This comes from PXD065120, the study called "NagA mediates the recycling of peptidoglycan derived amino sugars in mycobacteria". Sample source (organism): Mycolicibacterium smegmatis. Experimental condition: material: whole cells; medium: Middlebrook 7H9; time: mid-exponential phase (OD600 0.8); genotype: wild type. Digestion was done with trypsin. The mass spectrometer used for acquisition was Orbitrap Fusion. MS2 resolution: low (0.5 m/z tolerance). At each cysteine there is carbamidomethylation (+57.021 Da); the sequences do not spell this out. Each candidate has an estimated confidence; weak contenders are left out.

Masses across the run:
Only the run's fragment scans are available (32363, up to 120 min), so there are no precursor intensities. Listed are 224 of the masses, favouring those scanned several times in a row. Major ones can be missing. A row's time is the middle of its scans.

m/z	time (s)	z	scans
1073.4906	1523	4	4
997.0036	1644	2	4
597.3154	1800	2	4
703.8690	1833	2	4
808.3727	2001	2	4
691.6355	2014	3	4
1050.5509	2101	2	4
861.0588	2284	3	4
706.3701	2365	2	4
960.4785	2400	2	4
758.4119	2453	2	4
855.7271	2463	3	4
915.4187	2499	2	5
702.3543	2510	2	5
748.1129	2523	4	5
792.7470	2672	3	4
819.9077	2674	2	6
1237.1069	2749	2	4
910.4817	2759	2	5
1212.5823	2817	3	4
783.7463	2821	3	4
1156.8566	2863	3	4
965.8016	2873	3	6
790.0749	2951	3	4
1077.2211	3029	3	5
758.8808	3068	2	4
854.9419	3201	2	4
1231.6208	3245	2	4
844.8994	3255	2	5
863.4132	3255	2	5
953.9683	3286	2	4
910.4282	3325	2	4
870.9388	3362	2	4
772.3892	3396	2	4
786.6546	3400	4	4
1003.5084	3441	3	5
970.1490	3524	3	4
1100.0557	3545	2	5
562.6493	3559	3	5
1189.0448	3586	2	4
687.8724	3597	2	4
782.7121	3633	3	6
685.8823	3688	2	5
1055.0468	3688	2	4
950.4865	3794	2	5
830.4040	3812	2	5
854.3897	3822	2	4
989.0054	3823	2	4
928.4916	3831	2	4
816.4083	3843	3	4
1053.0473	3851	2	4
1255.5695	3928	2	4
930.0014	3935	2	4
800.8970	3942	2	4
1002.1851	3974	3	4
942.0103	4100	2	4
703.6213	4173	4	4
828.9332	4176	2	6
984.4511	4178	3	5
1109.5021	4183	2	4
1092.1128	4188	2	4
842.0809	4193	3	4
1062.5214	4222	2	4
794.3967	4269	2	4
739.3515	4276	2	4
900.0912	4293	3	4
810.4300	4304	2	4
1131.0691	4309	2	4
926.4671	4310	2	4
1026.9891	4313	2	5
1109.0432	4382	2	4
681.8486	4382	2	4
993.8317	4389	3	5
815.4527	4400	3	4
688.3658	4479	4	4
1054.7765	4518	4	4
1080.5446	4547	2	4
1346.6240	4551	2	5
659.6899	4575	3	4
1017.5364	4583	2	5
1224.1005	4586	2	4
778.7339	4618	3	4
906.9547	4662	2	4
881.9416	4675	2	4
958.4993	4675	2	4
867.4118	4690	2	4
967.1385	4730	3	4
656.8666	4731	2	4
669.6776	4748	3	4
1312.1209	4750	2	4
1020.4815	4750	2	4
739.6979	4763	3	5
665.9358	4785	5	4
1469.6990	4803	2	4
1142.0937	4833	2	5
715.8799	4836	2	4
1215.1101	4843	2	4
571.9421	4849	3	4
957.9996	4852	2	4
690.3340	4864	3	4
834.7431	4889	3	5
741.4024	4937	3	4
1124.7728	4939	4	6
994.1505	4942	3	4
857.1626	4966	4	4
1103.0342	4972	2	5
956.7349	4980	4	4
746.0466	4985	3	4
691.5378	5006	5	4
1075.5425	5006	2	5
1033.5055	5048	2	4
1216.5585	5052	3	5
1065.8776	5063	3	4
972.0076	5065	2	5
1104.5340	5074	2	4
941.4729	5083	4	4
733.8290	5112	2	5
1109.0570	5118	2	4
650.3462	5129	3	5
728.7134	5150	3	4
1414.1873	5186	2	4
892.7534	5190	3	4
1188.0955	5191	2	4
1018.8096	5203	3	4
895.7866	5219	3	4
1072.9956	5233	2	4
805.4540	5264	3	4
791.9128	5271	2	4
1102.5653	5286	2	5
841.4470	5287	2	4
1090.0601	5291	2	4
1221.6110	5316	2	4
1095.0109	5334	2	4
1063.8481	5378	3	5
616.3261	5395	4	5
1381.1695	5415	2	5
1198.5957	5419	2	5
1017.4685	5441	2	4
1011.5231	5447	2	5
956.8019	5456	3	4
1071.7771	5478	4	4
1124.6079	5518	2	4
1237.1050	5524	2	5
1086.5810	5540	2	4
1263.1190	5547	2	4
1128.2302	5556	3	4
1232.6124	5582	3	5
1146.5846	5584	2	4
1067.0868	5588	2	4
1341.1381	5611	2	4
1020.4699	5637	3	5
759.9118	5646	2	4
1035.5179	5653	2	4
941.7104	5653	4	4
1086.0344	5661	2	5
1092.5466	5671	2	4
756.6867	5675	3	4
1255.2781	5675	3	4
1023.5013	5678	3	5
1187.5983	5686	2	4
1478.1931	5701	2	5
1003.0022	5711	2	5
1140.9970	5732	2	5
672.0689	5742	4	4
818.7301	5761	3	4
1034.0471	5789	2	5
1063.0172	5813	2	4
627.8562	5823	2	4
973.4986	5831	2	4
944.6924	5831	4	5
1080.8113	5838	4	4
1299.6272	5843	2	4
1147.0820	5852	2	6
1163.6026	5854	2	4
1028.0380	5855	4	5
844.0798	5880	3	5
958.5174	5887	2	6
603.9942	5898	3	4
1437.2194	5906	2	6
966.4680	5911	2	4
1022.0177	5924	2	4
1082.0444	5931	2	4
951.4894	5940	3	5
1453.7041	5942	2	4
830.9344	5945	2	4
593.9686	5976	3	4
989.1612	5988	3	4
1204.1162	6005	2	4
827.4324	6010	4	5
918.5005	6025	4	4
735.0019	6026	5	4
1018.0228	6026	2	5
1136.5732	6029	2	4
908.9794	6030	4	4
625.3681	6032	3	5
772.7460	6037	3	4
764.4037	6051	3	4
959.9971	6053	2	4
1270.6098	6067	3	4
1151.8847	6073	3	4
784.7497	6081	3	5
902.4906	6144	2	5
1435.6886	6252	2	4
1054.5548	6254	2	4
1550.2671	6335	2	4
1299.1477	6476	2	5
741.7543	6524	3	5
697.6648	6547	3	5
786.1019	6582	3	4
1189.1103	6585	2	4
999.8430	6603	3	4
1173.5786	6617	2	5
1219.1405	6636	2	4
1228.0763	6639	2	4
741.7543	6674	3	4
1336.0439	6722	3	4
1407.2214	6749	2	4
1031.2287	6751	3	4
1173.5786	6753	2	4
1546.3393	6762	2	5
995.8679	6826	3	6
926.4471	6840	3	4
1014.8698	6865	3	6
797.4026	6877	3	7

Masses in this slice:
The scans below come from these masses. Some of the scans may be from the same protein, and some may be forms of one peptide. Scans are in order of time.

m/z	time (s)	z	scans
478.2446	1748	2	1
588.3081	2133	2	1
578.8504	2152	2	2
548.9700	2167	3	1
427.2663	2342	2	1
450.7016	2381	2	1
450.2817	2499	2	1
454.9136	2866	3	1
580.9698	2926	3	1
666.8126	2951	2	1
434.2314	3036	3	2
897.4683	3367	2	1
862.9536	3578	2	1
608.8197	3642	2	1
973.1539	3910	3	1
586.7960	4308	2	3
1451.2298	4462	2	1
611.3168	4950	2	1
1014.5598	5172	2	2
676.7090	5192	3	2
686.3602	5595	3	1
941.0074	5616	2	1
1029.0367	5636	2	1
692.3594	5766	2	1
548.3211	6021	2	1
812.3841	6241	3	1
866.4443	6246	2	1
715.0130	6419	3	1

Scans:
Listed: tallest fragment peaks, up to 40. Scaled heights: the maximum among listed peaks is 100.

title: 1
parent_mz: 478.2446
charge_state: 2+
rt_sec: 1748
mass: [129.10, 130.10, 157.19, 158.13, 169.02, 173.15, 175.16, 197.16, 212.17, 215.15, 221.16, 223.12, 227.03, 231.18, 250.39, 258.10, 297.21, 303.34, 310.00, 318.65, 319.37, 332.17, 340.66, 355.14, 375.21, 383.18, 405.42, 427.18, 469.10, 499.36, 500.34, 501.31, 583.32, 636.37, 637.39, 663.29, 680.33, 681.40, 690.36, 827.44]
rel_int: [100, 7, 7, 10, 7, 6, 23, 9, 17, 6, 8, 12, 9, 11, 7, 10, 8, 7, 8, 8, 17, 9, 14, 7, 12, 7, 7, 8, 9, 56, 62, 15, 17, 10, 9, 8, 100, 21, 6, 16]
Proposed peptide: KFPNYMR
Posterior probability: 0.99
Protein: FAD-containing monooxygenase EthA (ethA, A0R665)
Labelled peaks: 157.19 y1-18, 158.13 y1-17, 175.16 y1, 258.10 b2-18, 340.66 y5^2, 355.14 b3-18, 583.32 y4, 663.29 y5-17, 680.33 y5, 681.40 y5 M+1, 827.44 y6

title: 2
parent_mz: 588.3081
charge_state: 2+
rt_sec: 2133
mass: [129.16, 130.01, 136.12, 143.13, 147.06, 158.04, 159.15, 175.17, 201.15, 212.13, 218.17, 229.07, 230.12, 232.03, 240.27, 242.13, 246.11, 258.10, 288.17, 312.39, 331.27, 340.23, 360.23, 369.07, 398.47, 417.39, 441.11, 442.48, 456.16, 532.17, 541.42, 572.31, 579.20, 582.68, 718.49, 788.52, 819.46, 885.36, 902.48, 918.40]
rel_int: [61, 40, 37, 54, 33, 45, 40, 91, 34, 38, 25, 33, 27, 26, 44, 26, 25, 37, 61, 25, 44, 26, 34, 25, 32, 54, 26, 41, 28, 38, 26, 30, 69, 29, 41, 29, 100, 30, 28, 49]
Proposed peptide: AAMNTDAAVLAK
Posterior probability: 0.99
Protein: ESAT-6-like protein EsxB (esxB, A0QNJ5)
Labelled peaks: 129.16 y1-18, 143.13 b2, 147.06 y1, 218.17 y2, 246.11 a3, 331.27 y3, 572.31 y6, 579.20 prec-18^2, 788.52 y8, 902.48 y9

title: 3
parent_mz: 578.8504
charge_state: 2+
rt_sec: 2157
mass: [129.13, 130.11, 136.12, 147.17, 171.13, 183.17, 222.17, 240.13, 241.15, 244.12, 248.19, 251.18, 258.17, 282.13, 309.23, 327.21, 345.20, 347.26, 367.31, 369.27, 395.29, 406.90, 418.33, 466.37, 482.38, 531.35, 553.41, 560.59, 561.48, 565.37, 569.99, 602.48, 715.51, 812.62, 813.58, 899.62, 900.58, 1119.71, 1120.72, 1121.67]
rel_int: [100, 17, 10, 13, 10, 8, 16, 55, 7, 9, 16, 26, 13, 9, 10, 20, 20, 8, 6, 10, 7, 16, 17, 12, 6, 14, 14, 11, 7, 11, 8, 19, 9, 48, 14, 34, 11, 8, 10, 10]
Proposed peptide: EKSPLALAVTK
Posterior probability: 0.98
Protein: Acyl-CoA dehydrogenase (MSMEG_0102, A0QNN0)
Labelled peaks: 129.13 y1-18, 147.17 y1, 240.13 b2-18, 248.19 y2, 258.17 b2, 327.21 b3-18, 345.20 b3, 347.26 y3, 406.90 y8^2, 418.33 y4, 531.35 y5, 569.99 prec-18^2, 602.48 y6, 715.51 y7, 812.62 y8, 813.58 y8 M+1, 899.62 y9, 900.58 y9 M+1

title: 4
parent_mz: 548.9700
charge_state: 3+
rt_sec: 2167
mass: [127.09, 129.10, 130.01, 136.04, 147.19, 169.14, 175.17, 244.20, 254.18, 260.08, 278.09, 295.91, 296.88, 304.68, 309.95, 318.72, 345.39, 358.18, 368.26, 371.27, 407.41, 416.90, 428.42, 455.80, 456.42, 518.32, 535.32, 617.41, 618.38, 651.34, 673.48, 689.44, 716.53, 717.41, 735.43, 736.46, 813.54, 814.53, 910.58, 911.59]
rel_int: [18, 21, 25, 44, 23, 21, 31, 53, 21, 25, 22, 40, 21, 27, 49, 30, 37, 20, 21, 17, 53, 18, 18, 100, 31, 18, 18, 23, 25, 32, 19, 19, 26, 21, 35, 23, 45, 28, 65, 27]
Proposed peptide: GPKDHTVPPVVEELK
Posterior probability: 0.99
Protein: Acyl-CoA dehydrogenase (MSMEG_0102, A0QNN0)
Labelled peaks: 127.09 a2, 129.10 y1-18, 147.19 y1, 318.72 b6^2, 368.26 b7^2, 371.27 y3-18, 407.41 y7^2, 416.90 b8^2 or y11^3, 455.80 y8^2, 518.32 y4, 535.32 b5, 617.41 y5, 618.38 b6-18, 716.53 y6, 735.43 b7, 813.54 y7, 814.53 y7 M+1, 910.58 y8, 911.59 y8 M+1

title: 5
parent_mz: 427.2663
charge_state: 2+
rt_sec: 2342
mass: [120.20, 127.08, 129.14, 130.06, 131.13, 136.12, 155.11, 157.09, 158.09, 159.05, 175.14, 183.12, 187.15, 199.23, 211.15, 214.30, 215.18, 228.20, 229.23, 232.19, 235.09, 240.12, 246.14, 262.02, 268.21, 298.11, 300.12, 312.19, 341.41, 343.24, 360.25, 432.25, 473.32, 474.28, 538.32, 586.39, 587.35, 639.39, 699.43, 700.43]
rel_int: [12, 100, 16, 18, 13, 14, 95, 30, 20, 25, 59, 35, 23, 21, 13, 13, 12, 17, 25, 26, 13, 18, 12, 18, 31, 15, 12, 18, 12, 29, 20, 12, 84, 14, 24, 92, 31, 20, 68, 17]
Proposed peptide: GPLLINAR
Posterior probability: 0.99
Protein: Abasic site processing protein (MSMEG_1891, A0QTL9)
Labelled peaks: 127.08 a2, 155.11 b2, 157.09 y1-18, 175.14 y1, 228.20 y2-18, 240.12 a3, 246.14 y2, 268.21 b3, 343.24 y3-17, 360.25 y3, 473.32 y4, 474.28 y4 M+1, 586.39 y5, 587.35 y5 M+1, 699.43 y6, 700.43 y6 M+1

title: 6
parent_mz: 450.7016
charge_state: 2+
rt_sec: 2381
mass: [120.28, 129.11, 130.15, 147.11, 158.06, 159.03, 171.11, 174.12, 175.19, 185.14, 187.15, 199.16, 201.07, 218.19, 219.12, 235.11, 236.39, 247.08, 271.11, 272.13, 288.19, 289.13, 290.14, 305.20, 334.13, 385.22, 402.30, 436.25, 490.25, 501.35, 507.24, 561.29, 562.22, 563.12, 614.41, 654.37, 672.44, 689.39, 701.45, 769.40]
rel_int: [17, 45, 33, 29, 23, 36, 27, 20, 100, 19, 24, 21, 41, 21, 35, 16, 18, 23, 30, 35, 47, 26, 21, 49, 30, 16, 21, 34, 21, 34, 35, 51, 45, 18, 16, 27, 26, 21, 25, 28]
Proposed peptide: MDFAMSAK
Posterior probability: 0.99
Protein: Acyl-CoA dehydrogenase (MSMEG_0102, A0QNN0)
Labelled peaks: 129.11 y1-18, 147.11 y1, 218.19 y2, 219.12 a2, 247.08 b2, 305.20 y3, 385.22 y7^2, 436.25 y4, 490.25 y5-17, 507.24 y5, 654.37 y6, 769.40 y7

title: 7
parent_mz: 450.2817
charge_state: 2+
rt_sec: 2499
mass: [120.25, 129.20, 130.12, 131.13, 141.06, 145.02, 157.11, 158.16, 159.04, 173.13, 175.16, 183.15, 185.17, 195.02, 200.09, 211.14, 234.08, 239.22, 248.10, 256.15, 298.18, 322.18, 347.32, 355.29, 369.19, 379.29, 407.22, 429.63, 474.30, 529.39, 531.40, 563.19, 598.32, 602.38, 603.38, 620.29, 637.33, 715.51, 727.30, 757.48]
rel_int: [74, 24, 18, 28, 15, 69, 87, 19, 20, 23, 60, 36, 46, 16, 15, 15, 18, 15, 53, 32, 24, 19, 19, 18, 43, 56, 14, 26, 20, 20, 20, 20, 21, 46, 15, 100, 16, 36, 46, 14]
Compared with scan 3, the neutral mass is about 257.14 Da lighter. Shared peaks include that scan's y2, y3, y5, y6 and y7.
Proposed peptide: SPLALAVTK
Posterior probability: 0.99
Protein: Acyl-CoA dehydrogenase (MSMEG_0102, A0QNN0)
Labelled peaks: 129.20 y1-18, 157.11 a2, 185.17 b2, 248.10 y2, 298.18 b3, 347.32 y3, 369.19 b4, 531.40 y5, 602.38 y6, 603.38 y6 M+1, 715.51 y7

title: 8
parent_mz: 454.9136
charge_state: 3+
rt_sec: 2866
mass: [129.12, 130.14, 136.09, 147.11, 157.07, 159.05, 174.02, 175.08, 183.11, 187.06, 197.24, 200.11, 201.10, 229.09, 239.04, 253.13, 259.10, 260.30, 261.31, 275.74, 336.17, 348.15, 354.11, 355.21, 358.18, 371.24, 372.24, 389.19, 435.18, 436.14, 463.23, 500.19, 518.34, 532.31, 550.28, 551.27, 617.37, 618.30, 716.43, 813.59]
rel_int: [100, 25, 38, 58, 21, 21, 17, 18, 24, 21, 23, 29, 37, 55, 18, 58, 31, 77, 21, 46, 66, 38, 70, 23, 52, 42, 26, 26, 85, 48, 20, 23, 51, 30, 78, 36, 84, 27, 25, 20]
Compared with scan 4, the neutral mass is about 282.17 Da lighter. The peaks in common include scan 4's y1, y4, y5, y6 and y7. Moved by the same mass: that scan's b5 to 253.13 (b2 here).
Proposed peptide: DHTVPPVVEELK
Posterior probability: 0.99
Protein: Acyl-CoA dehydrogenase (MSMEG_0102, A0QNN0)
Labelled peaks: 129.12 y1-18, 147.11 y1, 253.13 b2, 260.30 y2, 275.74 b5^2, 336.17 b3-18, 354.11 b3, 355.21 b3 M+1, 389.19 y3, 435.18 b4-18, 500.19 y4-18, 518.34 y4, 532.31 b5-18, 550.28 b5, 551.27 b5 M+1, 617.37 y5, 618.30 y5 M+1, 716.43 y6, 813.59 y7

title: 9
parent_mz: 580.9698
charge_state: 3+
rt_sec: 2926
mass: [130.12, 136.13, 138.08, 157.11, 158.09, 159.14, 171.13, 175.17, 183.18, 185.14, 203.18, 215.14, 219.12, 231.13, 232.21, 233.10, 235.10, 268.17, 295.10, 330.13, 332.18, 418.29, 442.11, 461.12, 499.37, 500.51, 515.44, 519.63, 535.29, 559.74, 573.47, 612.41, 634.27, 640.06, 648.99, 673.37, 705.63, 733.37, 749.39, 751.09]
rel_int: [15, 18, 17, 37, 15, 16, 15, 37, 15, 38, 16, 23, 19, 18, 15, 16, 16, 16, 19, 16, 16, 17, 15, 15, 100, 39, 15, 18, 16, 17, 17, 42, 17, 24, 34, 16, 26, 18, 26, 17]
Proposed peptide: IAM(+15.99)IEESTTHLPNLR
Posterior probability: 0.99
Protein: Phosphopantetheine adenylyltransferase (coaD, A0QV16)
Labelled peaks: 157.11 a2 or y1-18, 175.17 y1, 185.14 b2, 332.18 b3, 499.37 y4, 500.51 y4 M+1, 519.63 y13^3 or y9^2, 612.41 y5, 648.99 y11^2, 705.63 y12^2, 749.39 y6

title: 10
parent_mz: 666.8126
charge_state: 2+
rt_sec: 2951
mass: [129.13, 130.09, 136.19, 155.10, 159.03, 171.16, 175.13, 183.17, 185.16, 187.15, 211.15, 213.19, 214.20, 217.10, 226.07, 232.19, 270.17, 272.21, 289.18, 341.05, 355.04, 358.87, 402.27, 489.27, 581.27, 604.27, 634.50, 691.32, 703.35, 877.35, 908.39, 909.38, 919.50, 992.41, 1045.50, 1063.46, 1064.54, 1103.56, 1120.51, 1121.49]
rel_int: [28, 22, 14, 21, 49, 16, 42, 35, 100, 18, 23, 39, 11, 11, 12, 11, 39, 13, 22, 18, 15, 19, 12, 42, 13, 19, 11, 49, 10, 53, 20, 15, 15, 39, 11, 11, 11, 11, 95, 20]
Proposed peptide: VLGADWSDAENR
Posterior probability: 0.99
Protein: FAD-containing monooxygenase EthA (ethA, A0R665)
Labelled peaks: 159.03 immonium W, 175.13 y1, 185.16 a2, 213.19 b2, 270.17 b3, 272.21 y2-17, 289.18 y2, 489.27 y4, 604.27 y5, 691.32 y6, 877.35 y7, 992.41 y8, 1045.50 y9-18, 1063.46 y9, 1120.51 y10, 1121.49 y10 M+1

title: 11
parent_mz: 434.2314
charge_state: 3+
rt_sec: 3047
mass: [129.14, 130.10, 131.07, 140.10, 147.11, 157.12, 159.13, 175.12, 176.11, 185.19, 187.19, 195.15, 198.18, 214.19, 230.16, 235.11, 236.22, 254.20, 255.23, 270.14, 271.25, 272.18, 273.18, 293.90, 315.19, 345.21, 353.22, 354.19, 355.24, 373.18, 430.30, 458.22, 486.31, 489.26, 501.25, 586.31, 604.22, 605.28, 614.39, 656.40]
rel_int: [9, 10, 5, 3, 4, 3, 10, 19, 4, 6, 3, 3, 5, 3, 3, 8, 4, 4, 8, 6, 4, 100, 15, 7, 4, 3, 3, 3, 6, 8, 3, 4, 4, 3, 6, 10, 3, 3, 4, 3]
Proposed peptide: KWWITGAADPR
Posterior probability: 0.99
Protein: Acyl-CoA dehydrogenase (MSMEG_0102, A0QNN0)
Labelled peaks: 157.12 y1-18, 159.13 immonium W, 175.12 y1, 254.20 y2-18, 255.23 y2-17, 272.18 y2, 315.19 b2, 458.22 y4, 501.25 b3, 586.31 y6, 614.39 b4

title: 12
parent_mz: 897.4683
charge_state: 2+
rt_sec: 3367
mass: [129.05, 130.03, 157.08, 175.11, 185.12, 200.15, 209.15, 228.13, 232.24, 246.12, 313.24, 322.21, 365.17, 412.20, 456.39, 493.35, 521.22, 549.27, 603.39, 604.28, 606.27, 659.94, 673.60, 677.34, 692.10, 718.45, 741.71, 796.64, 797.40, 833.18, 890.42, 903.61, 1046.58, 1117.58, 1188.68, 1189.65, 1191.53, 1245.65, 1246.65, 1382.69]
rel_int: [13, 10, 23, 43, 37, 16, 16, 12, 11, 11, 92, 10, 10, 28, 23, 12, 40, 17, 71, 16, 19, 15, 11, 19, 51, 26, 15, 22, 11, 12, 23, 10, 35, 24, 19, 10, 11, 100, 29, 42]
Proposed peptide: AIQVHGAAGVGDDFPLAR
Posterior probability: 0.99
Protein: Acyl-CoA dehydrogenase (MSMEG_0102, A0QNN0)
Labelled peaks: 157.08 y1-18 or a2, 175.11 y1, 185.12 b2, 228.13 y2-18, 246.12 y2, 313.24 b3, 412.20 b4, 456.39 y4, 549.27 b5, 603.39 y5, 604.28 y5 M+1, 606.27 b6, 677.34 b7, 692.10 y14^2, 718.45 y6, 741.71 y15^2, 796.64 y16-18^2, 890.42 y8, 1046.58 y10, 1117.58 y11, 1188.68 y12, 1189.65 y12 M+1, 1191.53 b13, 1245.65 y13, 1246.65 y13 M+1, 1382.69 y14

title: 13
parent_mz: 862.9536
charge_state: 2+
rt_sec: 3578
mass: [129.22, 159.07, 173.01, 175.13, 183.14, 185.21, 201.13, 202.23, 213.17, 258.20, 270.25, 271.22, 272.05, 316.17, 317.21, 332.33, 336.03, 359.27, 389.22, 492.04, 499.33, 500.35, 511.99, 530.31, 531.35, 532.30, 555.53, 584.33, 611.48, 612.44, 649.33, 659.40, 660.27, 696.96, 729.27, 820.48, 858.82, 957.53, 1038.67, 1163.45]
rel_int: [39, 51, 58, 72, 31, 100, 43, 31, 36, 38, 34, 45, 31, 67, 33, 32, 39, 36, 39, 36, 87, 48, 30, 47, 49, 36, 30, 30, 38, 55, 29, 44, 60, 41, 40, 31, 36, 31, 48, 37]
Against scan 9, the neutral mass is about 15.99 Da lighter. The peaks in common include that scan's b2, y1, y4, y5 and y11^2. Shifted by that mass: scan 9's b3 to 316.17.
Proposed peptide: IAMIEESTTHLPNLR
Posterior probability: 0.99
Protein: Phosphopantetheine adenylyltransferase (coaD, A0QV16)
Labelled peaks: 175.13 y1, 185.21 b2, 270.25 y2-18, 316.17 b3, 499.33 y4, 530.31 a5, 584.33 y10^2, 612.44 y5, 649.33 y11^2, 659.40 a6, 1038.67 y9

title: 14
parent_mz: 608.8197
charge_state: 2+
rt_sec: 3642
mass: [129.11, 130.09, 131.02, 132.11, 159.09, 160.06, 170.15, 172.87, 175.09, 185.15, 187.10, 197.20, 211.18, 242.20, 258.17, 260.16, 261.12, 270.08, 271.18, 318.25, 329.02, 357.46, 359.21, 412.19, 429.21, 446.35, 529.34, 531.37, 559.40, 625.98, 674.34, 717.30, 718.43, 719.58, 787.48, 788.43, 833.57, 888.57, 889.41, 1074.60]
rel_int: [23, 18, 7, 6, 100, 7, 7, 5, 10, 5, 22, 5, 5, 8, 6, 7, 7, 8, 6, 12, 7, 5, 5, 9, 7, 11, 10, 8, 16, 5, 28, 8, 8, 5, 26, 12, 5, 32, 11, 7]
Proposed peptide: AAWTIDLQGNK
Posterior probability: 0.99
Protein: Acyl-CoA dehydrogenase (MSMEG_0102, A0QNN0)
Labelled peaks: 129.11 y1-18, 159.09 immonium W, 261.12 y2, 318.25 y3, 412.19 b4-18, 429.21 y4-17, 446.35 y4, 559.40 y5, 674.34 y6, 787.48 y7, 788.43 y7 M+1, 888.57 y8, 889.41 y8 M+1, 1074.60 y9

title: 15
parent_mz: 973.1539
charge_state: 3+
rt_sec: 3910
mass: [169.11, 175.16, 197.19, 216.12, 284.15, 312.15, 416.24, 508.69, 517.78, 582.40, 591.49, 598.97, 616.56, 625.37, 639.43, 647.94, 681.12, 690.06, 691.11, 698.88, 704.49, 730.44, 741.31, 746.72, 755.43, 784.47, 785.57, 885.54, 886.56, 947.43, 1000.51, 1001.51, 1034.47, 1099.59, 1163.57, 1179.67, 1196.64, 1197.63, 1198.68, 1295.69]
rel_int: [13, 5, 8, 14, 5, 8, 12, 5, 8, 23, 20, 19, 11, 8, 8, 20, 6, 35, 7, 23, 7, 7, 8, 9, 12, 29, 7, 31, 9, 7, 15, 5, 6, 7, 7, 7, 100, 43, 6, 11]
Proposed peptide: TNPDAAAHQQQSM(+15.99)ILVPVDTPGVDIQR
Posterior probability: 0.99
Protein: Acyl-CoA dehydrogenase (MSMEG_0102, A0QNN0)
Labelled peaks: 175.16 y1, 216.12 b2, 416.24 y3, 517.78 b10^2, 598.97 y11^2, 625.37 b12^2, 690.06 b13-18^2, 698.88 b13^2, 746.72 b14-18^2 or b14-17^2, 755.43 b14^2, 784.47 y7, 785.57 y7 M+1, 885.54 y8, 886.56 y8 M+1, 1000.51 y9, 1001.51 y9 M+1, 1034.47 b10, 1099.59 y10, 1179.67 y11-17, 1196.64 y11, 1197.63 y11 M+1, 1295.69 y12

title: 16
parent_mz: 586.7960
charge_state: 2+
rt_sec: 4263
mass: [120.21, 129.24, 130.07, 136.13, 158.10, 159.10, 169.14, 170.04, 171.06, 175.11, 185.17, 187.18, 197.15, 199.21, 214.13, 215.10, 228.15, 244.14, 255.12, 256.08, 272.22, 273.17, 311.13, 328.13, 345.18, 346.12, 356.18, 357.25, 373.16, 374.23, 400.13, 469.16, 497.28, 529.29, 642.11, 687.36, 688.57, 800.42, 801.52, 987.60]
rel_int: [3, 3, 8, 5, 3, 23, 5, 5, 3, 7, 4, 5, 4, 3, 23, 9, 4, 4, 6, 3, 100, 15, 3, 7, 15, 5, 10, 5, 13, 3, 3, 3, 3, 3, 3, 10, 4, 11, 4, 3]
Compared with scan 11, the neutral mass is about 128.09 Da lighter. Recurring here: that scan's y1 and y2. Shifted by that mass: that scan's b3 to 373.16 (b2 here).
Proposed peptide: WWITGAADPR
Posterior probability: 0.99
Protein: Acyl-CoA dehydrogenase (MSMEG_0102, A0QNN0)
Labelled peaks: 158.10 y1-17, 175.11 y1, 255.12 y2-17, 272.22 y2, 345.18 a2, 356.18 b2-17, 373.16 b2, 374.23 b2 M+1, 529.29 y5, 687.36 y7, 800.42 y8, 801.52 y8 M+1

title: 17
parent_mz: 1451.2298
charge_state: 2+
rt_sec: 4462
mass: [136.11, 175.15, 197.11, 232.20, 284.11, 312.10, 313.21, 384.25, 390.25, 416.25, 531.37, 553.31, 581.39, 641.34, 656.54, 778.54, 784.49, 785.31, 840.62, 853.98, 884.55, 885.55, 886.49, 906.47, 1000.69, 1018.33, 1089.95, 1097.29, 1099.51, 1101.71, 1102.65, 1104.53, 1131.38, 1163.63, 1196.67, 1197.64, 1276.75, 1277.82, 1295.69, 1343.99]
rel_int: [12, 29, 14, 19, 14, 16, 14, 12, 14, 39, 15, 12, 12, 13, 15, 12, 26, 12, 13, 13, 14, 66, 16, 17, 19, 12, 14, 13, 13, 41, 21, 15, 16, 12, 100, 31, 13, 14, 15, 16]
Compared with scan 15, this peptide measures about 15.99 Da lighter. Recurring here: that scan's y1, y3, y7, y8, y9, y10, y11 and y12.
Proposed peptide: TNPDAAAHQQQSMILVPVDTPGVDIQR
Posterior probability: 0.99
Protein: Acyl-CoA dehydrogenase (MSMEG_0102, A0QNN0)
Labelled peaks: 175.15 y1, 313.21 b3, 416.25 y3, 531.37 y4, 553.31 b6-17, 641.34 b7, 778.54 b8, 784.49 y7, 785.31 y7 M+1, 885.55 y8, 886.49 y8 M+1, 906.47 b9, 1000.69 y9, 1099.51 y10, 1131.38 y20^2, 1196.67 y11, 1197.64 y11 M+1, 1277.82 y12-18, 1295.69 y12, 1343.99 y25^2

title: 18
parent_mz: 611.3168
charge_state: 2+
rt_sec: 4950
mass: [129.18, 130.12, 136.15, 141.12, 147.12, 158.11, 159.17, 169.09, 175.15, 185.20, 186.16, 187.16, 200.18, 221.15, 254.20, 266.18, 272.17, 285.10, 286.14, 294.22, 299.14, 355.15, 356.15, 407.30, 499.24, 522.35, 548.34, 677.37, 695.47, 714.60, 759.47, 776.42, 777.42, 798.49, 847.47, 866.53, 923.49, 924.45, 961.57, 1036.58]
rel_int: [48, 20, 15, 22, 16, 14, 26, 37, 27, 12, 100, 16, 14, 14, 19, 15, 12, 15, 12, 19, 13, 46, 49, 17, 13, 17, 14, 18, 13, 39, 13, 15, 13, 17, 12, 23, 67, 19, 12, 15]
Proposed peptide: ANIGGTWDLFK
Posterior probability: 0.99
Protein: FAD-containing monooxygenase EthA (ethA, A0R665)
Labelled peaks: 129.18 y1-18, 147.12 y1, 158.11 a2, 159.17 immonium W, 169.09 b2-17, 186.16 b2, 294.22 y2, 299.14 b3, 355.15 y5^2, 356.15 b4, 407.30 y3, 522.35 y4, 866.53 y7, 923.49 y8, 924.45 y8 M+1, 1036.58 y9

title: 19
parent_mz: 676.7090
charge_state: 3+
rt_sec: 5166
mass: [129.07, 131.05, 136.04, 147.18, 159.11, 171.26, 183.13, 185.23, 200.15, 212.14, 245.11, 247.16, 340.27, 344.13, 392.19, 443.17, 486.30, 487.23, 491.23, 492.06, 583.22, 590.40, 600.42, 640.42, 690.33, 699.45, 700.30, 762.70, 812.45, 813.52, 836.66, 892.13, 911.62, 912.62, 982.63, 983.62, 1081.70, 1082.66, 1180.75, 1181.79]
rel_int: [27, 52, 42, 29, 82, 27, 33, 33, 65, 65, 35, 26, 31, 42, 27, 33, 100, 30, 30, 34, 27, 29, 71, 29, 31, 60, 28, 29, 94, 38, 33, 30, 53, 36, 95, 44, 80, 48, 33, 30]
Proposed peptide: ASAQFDEVVVAVLVNPNKK
Posterior probability: 0.99
Protein: Phosphopantetheine adenylyltransferase (coaD, A0QV16)
Labelled peaks: 129.07 y1-18, 131.05 a2, 147.18 y1, 159.11 b2, 212.14 b3-18, 486.30 y4, 492.06 y9^2, 600.42 y5, 640.42 y12^2, 699.45 y6, 700.30 y6 M+1, 762.70 y14^2, 812.45 y7, 813.52 y7 M+1, 911.62 y8, 912.62 y8 M+1, 982.63 y9, 983.62 y9 M+1, 1081.70 y10, 1082.66 y10 M+1, 1180.75 y11, 1181.79 y11 M+1

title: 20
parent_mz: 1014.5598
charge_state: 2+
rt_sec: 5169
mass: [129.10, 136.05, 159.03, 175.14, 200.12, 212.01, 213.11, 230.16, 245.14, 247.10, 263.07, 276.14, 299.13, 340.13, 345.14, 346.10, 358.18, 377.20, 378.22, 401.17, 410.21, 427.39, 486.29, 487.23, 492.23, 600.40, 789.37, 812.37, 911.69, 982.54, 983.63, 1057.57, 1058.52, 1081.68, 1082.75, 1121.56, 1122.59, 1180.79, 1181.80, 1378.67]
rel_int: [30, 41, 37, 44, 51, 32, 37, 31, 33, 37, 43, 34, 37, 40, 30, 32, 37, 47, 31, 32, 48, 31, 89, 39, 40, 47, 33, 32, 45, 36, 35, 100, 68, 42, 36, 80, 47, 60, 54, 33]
Same neutral mass as scan 19, at another charge and at about the same time. Recurring here: scan 19's b2, y4, y5, y7, y8, y9, y10 and y11.
Proposed peptide: ASAQFDEVVVAVLVNPNKK
Posterior probability: 0.99
Protein: Phosphopantetheine adenylyltransferase (coaD, A0QV16)
Labelled peaks: 129.10 y1-18, 159.03 b2, 230.16 b3, 340.13 b4-18, 358.18 b4, 486.29 y4, 487.23 y4 M+1, 600.40 y5, 812.37 y7, 911.69 y8, 982.54 y9, 1081.68 y10, 1082.75 y10 M+1, 1180.79 y11, 1181.80 y11 M+1

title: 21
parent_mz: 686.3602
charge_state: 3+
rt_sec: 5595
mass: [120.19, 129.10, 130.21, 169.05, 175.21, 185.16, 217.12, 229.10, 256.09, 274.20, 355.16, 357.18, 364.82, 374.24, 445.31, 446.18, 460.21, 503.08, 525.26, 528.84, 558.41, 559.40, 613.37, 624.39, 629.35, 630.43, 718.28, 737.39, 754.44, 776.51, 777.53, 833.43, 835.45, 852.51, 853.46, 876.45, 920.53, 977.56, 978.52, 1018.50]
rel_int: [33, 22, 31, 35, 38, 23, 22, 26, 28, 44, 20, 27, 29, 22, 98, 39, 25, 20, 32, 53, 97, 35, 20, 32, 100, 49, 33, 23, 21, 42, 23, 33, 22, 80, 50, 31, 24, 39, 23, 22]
Proposed peptide: VPAENLLDVEGSGFAIAQAR
Posterior probability: 0.99
Protein: Acyl-CoA dehydrogenase (MSMEG_0102, A0QNN0)
Labelled peaks: 120.19 immonium F, 169.05 a2, 175.21 y1, 229.10 y2-17, 357.18 y3-17, 374.24 y3, 445.31 y4, 446.18 y4 M+1, 558.41 y5, 559.40 y5 M+1, 624.39 b6, 629.35 y6, 630.43 y6 M+1, 737.39 b7, 776.51 y7, 777.53 y7 M+1, 833.43 y8, 835.45 b8-17, 852.51 b8, 853.46 b8 M+1, 920.53 y9, 977.56 y10, 978.52 y10 M+1

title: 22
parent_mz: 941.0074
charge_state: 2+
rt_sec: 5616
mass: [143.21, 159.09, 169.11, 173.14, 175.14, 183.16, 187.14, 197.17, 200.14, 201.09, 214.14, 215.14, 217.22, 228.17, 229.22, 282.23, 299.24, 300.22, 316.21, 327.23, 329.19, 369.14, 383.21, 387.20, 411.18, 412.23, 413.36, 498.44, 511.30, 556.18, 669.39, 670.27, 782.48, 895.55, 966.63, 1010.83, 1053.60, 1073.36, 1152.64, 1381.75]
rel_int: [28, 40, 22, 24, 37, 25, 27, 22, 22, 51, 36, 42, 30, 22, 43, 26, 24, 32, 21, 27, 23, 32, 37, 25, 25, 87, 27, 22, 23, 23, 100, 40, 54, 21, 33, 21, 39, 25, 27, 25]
Proposed peptide: EVASLGGDVSALLPSPVNR
Posterior probability: 0.99
Protein: Phosphopantetheine adenylyltransferase (coaD, A0QV16)
Labelled peaks: 175.14 y1, 201.09 a2, 229.22 b2, 282.23 b3-18, 300.22 b3, 369.14 b4-18, 387.20 b4, 669.39 y6, 670.27 y6 M+1, 782.48 y7, 895.55 y8, 966.63 y9, 1053.60 y10, 1152.64 y11, 1381.75 y14

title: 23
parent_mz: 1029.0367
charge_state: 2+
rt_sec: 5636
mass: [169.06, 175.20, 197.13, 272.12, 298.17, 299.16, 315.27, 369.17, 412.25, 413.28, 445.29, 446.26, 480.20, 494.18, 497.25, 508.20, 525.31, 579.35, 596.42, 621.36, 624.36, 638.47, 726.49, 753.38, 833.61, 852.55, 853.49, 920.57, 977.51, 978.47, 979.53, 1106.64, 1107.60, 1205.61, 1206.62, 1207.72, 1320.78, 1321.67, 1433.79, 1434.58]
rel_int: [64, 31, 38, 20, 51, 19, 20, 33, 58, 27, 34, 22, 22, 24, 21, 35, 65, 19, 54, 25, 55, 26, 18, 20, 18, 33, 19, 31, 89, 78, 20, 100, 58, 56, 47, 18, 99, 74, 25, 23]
The same neutral mass as scan 21, at another charge. Shared peaks include that scan's b6, b8, y1, y4, y8, y9 and y10.
Proposed peptide: VPAENLLDVEGSGFAIAQAR
Posterior probability: 0.99
Protein: Acyl-CoA dehydrogenase (MSMEG_0102, A0QNN0)
Labelled peaks: 169.06 a2, 175.20 y1, 197.13 b2, 445.29 y4, 494.18 b5-17, 596.42 a6, 624.36 b6, 833.61 y8, 852.55 b8, 853.49 b8 M+1, 920.57 y9, 977.51 y10, 1106.64 y11, 1107.60 y11 M+1, 1205.61 y12, 1206.62 y12 M+1, 1320.78 y13, 1321.67 y13 M+1, 1433.79 y14

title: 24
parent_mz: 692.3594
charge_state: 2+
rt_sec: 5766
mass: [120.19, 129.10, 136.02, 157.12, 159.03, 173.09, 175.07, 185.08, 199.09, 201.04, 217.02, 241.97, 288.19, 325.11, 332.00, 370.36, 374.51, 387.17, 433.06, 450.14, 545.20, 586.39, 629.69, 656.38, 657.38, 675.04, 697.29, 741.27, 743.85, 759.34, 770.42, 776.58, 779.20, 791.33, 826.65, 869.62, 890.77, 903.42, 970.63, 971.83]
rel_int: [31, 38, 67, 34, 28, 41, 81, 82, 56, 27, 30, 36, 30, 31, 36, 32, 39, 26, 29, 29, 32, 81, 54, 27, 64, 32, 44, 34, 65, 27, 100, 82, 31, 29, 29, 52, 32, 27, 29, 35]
Proposed peptide: AGILEPSEPSEVR
Posterior probability: 0.90
Protein: Transcriptional regulator, XRE family protein (MSMEG_0918, A0QQY3)
Labelled peaks: 129.10 b2, 157.12 y1-18, 175.07 y1, 241.97 b3

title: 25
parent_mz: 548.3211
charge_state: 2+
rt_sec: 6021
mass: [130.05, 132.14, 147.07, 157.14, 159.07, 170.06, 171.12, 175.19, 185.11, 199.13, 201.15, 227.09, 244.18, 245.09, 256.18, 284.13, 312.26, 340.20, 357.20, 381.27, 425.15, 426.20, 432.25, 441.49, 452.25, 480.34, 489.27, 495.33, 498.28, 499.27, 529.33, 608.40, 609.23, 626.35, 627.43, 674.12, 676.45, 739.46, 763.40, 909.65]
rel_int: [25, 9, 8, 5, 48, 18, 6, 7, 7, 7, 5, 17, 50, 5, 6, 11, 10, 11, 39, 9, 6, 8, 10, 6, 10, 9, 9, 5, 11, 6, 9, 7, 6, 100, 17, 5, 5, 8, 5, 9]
Proposed peptide: WGLIPPWVK
Posterior probability: 0.99
Protein: Abasic site processing protein (MSMEG_1891, A0QTL9)
Labelled peaks: 130.05 y1-17, 147.07 y1, 227.09 b2-17, 244.18 b2, 340.20 b3-17, 357.20 b3, 432.25 y3, 452.25 b4-18, 529.33 y4, 608.40 y5-18, 626.35 y5, 627.43 y5 M+1, 739.46 y6, 909.65 y8

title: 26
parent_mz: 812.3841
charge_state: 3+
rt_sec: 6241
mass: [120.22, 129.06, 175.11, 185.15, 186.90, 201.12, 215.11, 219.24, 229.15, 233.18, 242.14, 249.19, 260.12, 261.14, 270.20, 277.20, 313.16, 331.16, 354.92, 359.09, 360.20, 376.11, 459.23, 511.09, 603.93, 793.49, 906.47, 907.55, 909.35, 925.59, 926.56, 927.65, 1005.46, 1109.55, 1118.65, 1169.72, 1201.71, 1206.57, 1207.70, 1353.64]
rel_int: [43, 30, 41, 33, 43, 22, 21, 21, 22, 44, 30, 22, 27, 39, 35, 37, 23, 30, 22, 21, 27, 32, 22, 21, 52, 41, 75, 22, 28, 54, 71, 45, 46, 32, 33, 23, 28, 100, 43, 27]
Proposed peptide: LTDFMVEFVFPAEAEYHAYR
Posterior probability: 0.90
Protein: Acyl-CoA dehydrogenase (MSMEG_0102, A0QNN0)
Labelled peaks: 120.22 immonium F, 175.11 y1, 215.11 b2, 313.16 b3-17, 459.23 b4-18, 603.93 y10^2, 909.35 y7, 1109.55 y9, 1206.57 y10, 1207.70 y10 M+1, 1353.64 y11

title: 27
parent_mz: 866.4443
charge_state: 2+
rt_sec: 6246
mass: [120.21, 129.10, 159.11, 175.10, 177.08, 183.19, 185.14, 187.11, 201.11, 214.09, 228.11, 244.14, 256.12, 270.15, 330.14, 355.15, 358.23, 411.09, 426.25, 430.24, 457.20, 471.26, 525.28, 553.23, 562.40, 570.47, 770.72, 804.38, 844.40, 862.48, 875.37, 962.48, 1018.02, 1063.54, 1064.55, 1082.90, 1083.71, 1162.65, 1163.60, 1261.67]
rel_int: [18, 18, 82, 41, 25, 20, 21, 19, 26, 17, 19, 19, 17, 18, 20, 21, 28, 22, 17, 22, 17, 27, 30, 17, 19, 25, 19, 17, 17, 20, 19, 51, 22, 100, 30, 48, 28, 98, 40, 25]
Proposed peptide: IGWNVVTSALENSWR
Posterior probability: 0.99
Protein: Monooxygenase (MSMEG_4083, A0QZM7)
Labelled peaks: 159.11 immonium W, 175.10 y1, 430.24 y3-18, 471.26 b4, 553.23 b5-17, 562.40 y4, 570.47 b5, 804.38 y6, 875.37 y7, 962.48 y8, 1063.54 y9, 1064.55 y9 M+1, 1162.65 y10, 1163.60 y10 M+1, 1261.67 y11

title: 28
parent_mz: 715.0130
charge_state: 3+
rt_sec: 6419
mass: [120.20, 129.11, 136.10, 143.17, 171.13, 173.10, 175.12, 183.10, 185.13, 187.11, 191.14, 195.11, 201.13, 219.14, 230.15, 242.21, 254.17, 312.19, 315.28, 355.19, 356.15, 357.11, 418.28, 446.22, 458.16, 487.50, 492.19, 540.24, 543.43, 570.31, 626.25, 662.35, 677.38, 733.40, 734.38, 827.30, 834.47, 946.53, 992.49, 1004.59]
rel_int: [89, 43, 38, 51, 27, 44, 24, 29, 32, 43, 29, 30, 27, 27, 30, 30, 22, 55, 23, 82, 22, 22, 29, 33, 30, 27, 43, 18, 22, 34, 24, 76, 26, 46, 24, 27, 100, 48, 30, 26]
Proposed peptide: GGFDNLFFADLIGVYSDHR
Posterior probability: 0.90
Protein: Monooxygenase (MSMEG_4083, A0QZM7)
Labelled peaks: 120.20 immonium F, 136.10 immonium Y, 175.12 y1, 312.19 y2, 677.38 y5, 733.40 b7-18 or b14^2, 827.30 y14^2, 946.53 y8

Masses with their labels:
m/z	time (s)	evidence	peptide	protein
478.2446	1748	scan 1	KFPNYMR	ethA
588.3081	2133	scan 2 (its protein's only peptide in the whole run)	AAMNTDAAVLAK	esxB (rests on one peptide)
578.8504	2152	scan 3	EKSPLALAVTK	Acyl-CoA dehydrogenase (A0QNN0)
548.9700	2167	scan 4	GPKDHTVPPVVEELK	Acyl-CoA dehydrogenase (A0QNN0)
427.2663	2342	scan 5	GPLLINAR	Abasic site processing protein (A0QTL9)
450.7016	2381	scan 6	MDFAMSAK	Acyl-CoA dehydrogenase (A0QNN0)
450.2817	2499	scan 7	SPLALAVTK	Acyl-CoA dehydrogenase (A0QNN0)
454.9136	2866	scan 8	DHTVPPVVEELK	Acyl-CoA dehydrogenase (A0QNN0)
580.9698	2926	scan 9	IAM(+15.99)IEESTTHLPNLR	coaD
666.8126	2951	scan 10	VLGADWSDAENR	ethA
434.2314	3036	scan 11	KWWITGAADPR	Acyl-CoA dehydrogenase (A0QNN0)
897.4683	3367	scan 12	AIQVHGAAGVGDDFPLAR	Acyl-CoA dehydrogenase (A0QNN0)
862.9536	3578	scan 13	IAMIEESTTHLPNLR	coaD
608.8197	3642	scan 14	AAWTIDLQGNK	Acyl-CoA dehydrogenase (A0QNN0)
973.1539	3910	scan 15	TNPDAAAHQQQSM(+15.99)ILVPVDTPGVDIQR	Acyl-CoA dehydrogenase (A0QNN0)
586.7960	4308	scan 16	WWITGAADPR	Acyl-CoA dehydrogenase (A0QNN0)
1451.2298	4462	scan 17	TNPDAAAHQQQSMILVPVDTPGVDIQR	Acyl-CoA dehydrogenase (A0QNN0)
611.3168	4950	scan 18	ANIGGTWDLFK	ethA
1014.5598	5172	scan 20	ASAQFDEVVVAVLVNPNKK	coaD
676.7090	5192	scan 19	ASAQFDEVVVAVLVNPNKK	coaD
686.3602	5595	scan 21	VPAENLLDVEGSGFAIAQAR	Acyl-CoA dehydrogenase (A0QNN0)
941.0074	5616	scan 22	EVASLGGDVSALLPSPVNR	coaD
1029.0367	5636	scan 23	VPAENLLDVEGSGFAIAQAR	Acyl-CoA dehydrogenase (A0QNN0)
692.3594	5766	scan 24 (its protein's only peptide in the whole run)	AGILEPSEPSEVR	Transcriptional regulator, XRE family protein (A0QQY3) (rests on one peptide)
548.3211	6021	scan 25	WGLIPPWVK	Abasic site processing protein (A0QTL9)
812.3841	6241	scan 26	LTDFMVEFVFPAEAEYHAYR	Acyl-CoA dehydrogenase (A0QNN0)
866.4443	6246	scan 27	IGWNVVTSALENSWR	Monooxygenase (A0QZM7)
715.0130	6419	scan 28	GGFDNLFFADLIGVYSDHR	Monooxygenase (A0QZM7)

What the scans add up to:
- Scans 1, 10 and 18: 3 peptides of FAD-containing monooxygenase EthA (ethA, A0R665). These scans cover residues 39-49, 104-115 and 255-261 of its 492 residues.
- Scans 3, 4, 6, 7, 8, 11, 12, 14, 15, 16, 17, 21, 23 and 26: 12 peptides of Acyl-CoA dehydrogenase (MSMEG_0102, A0QNN0). These scans cover residues 4-11, 19-38, 42-56, 168-178, 188-214, 237-256, 320-330, 354-371 and 401-411 of its 411 residues.
- Scans 5 and 25: 2 peptides of Abasic site processing protein (MSMEG_1891, A0QTL9). These scans cover residues 73-81 and 92-99 of its 262 residues.
- Scans 9, 13, 19, 20 and 22: 3 peptides of Phosphopantetheine adenylyltransferase (coaD, A0QV16). These scans cover residues 24-42, 51-65 and 132-150 of its 158 residues.
- Scans 27 and 28: 2 peptides of Monooxygenase (MSMEG_4083, A0QZM7). These scans cover residues 50-68 and 131-145 of its 471 residues.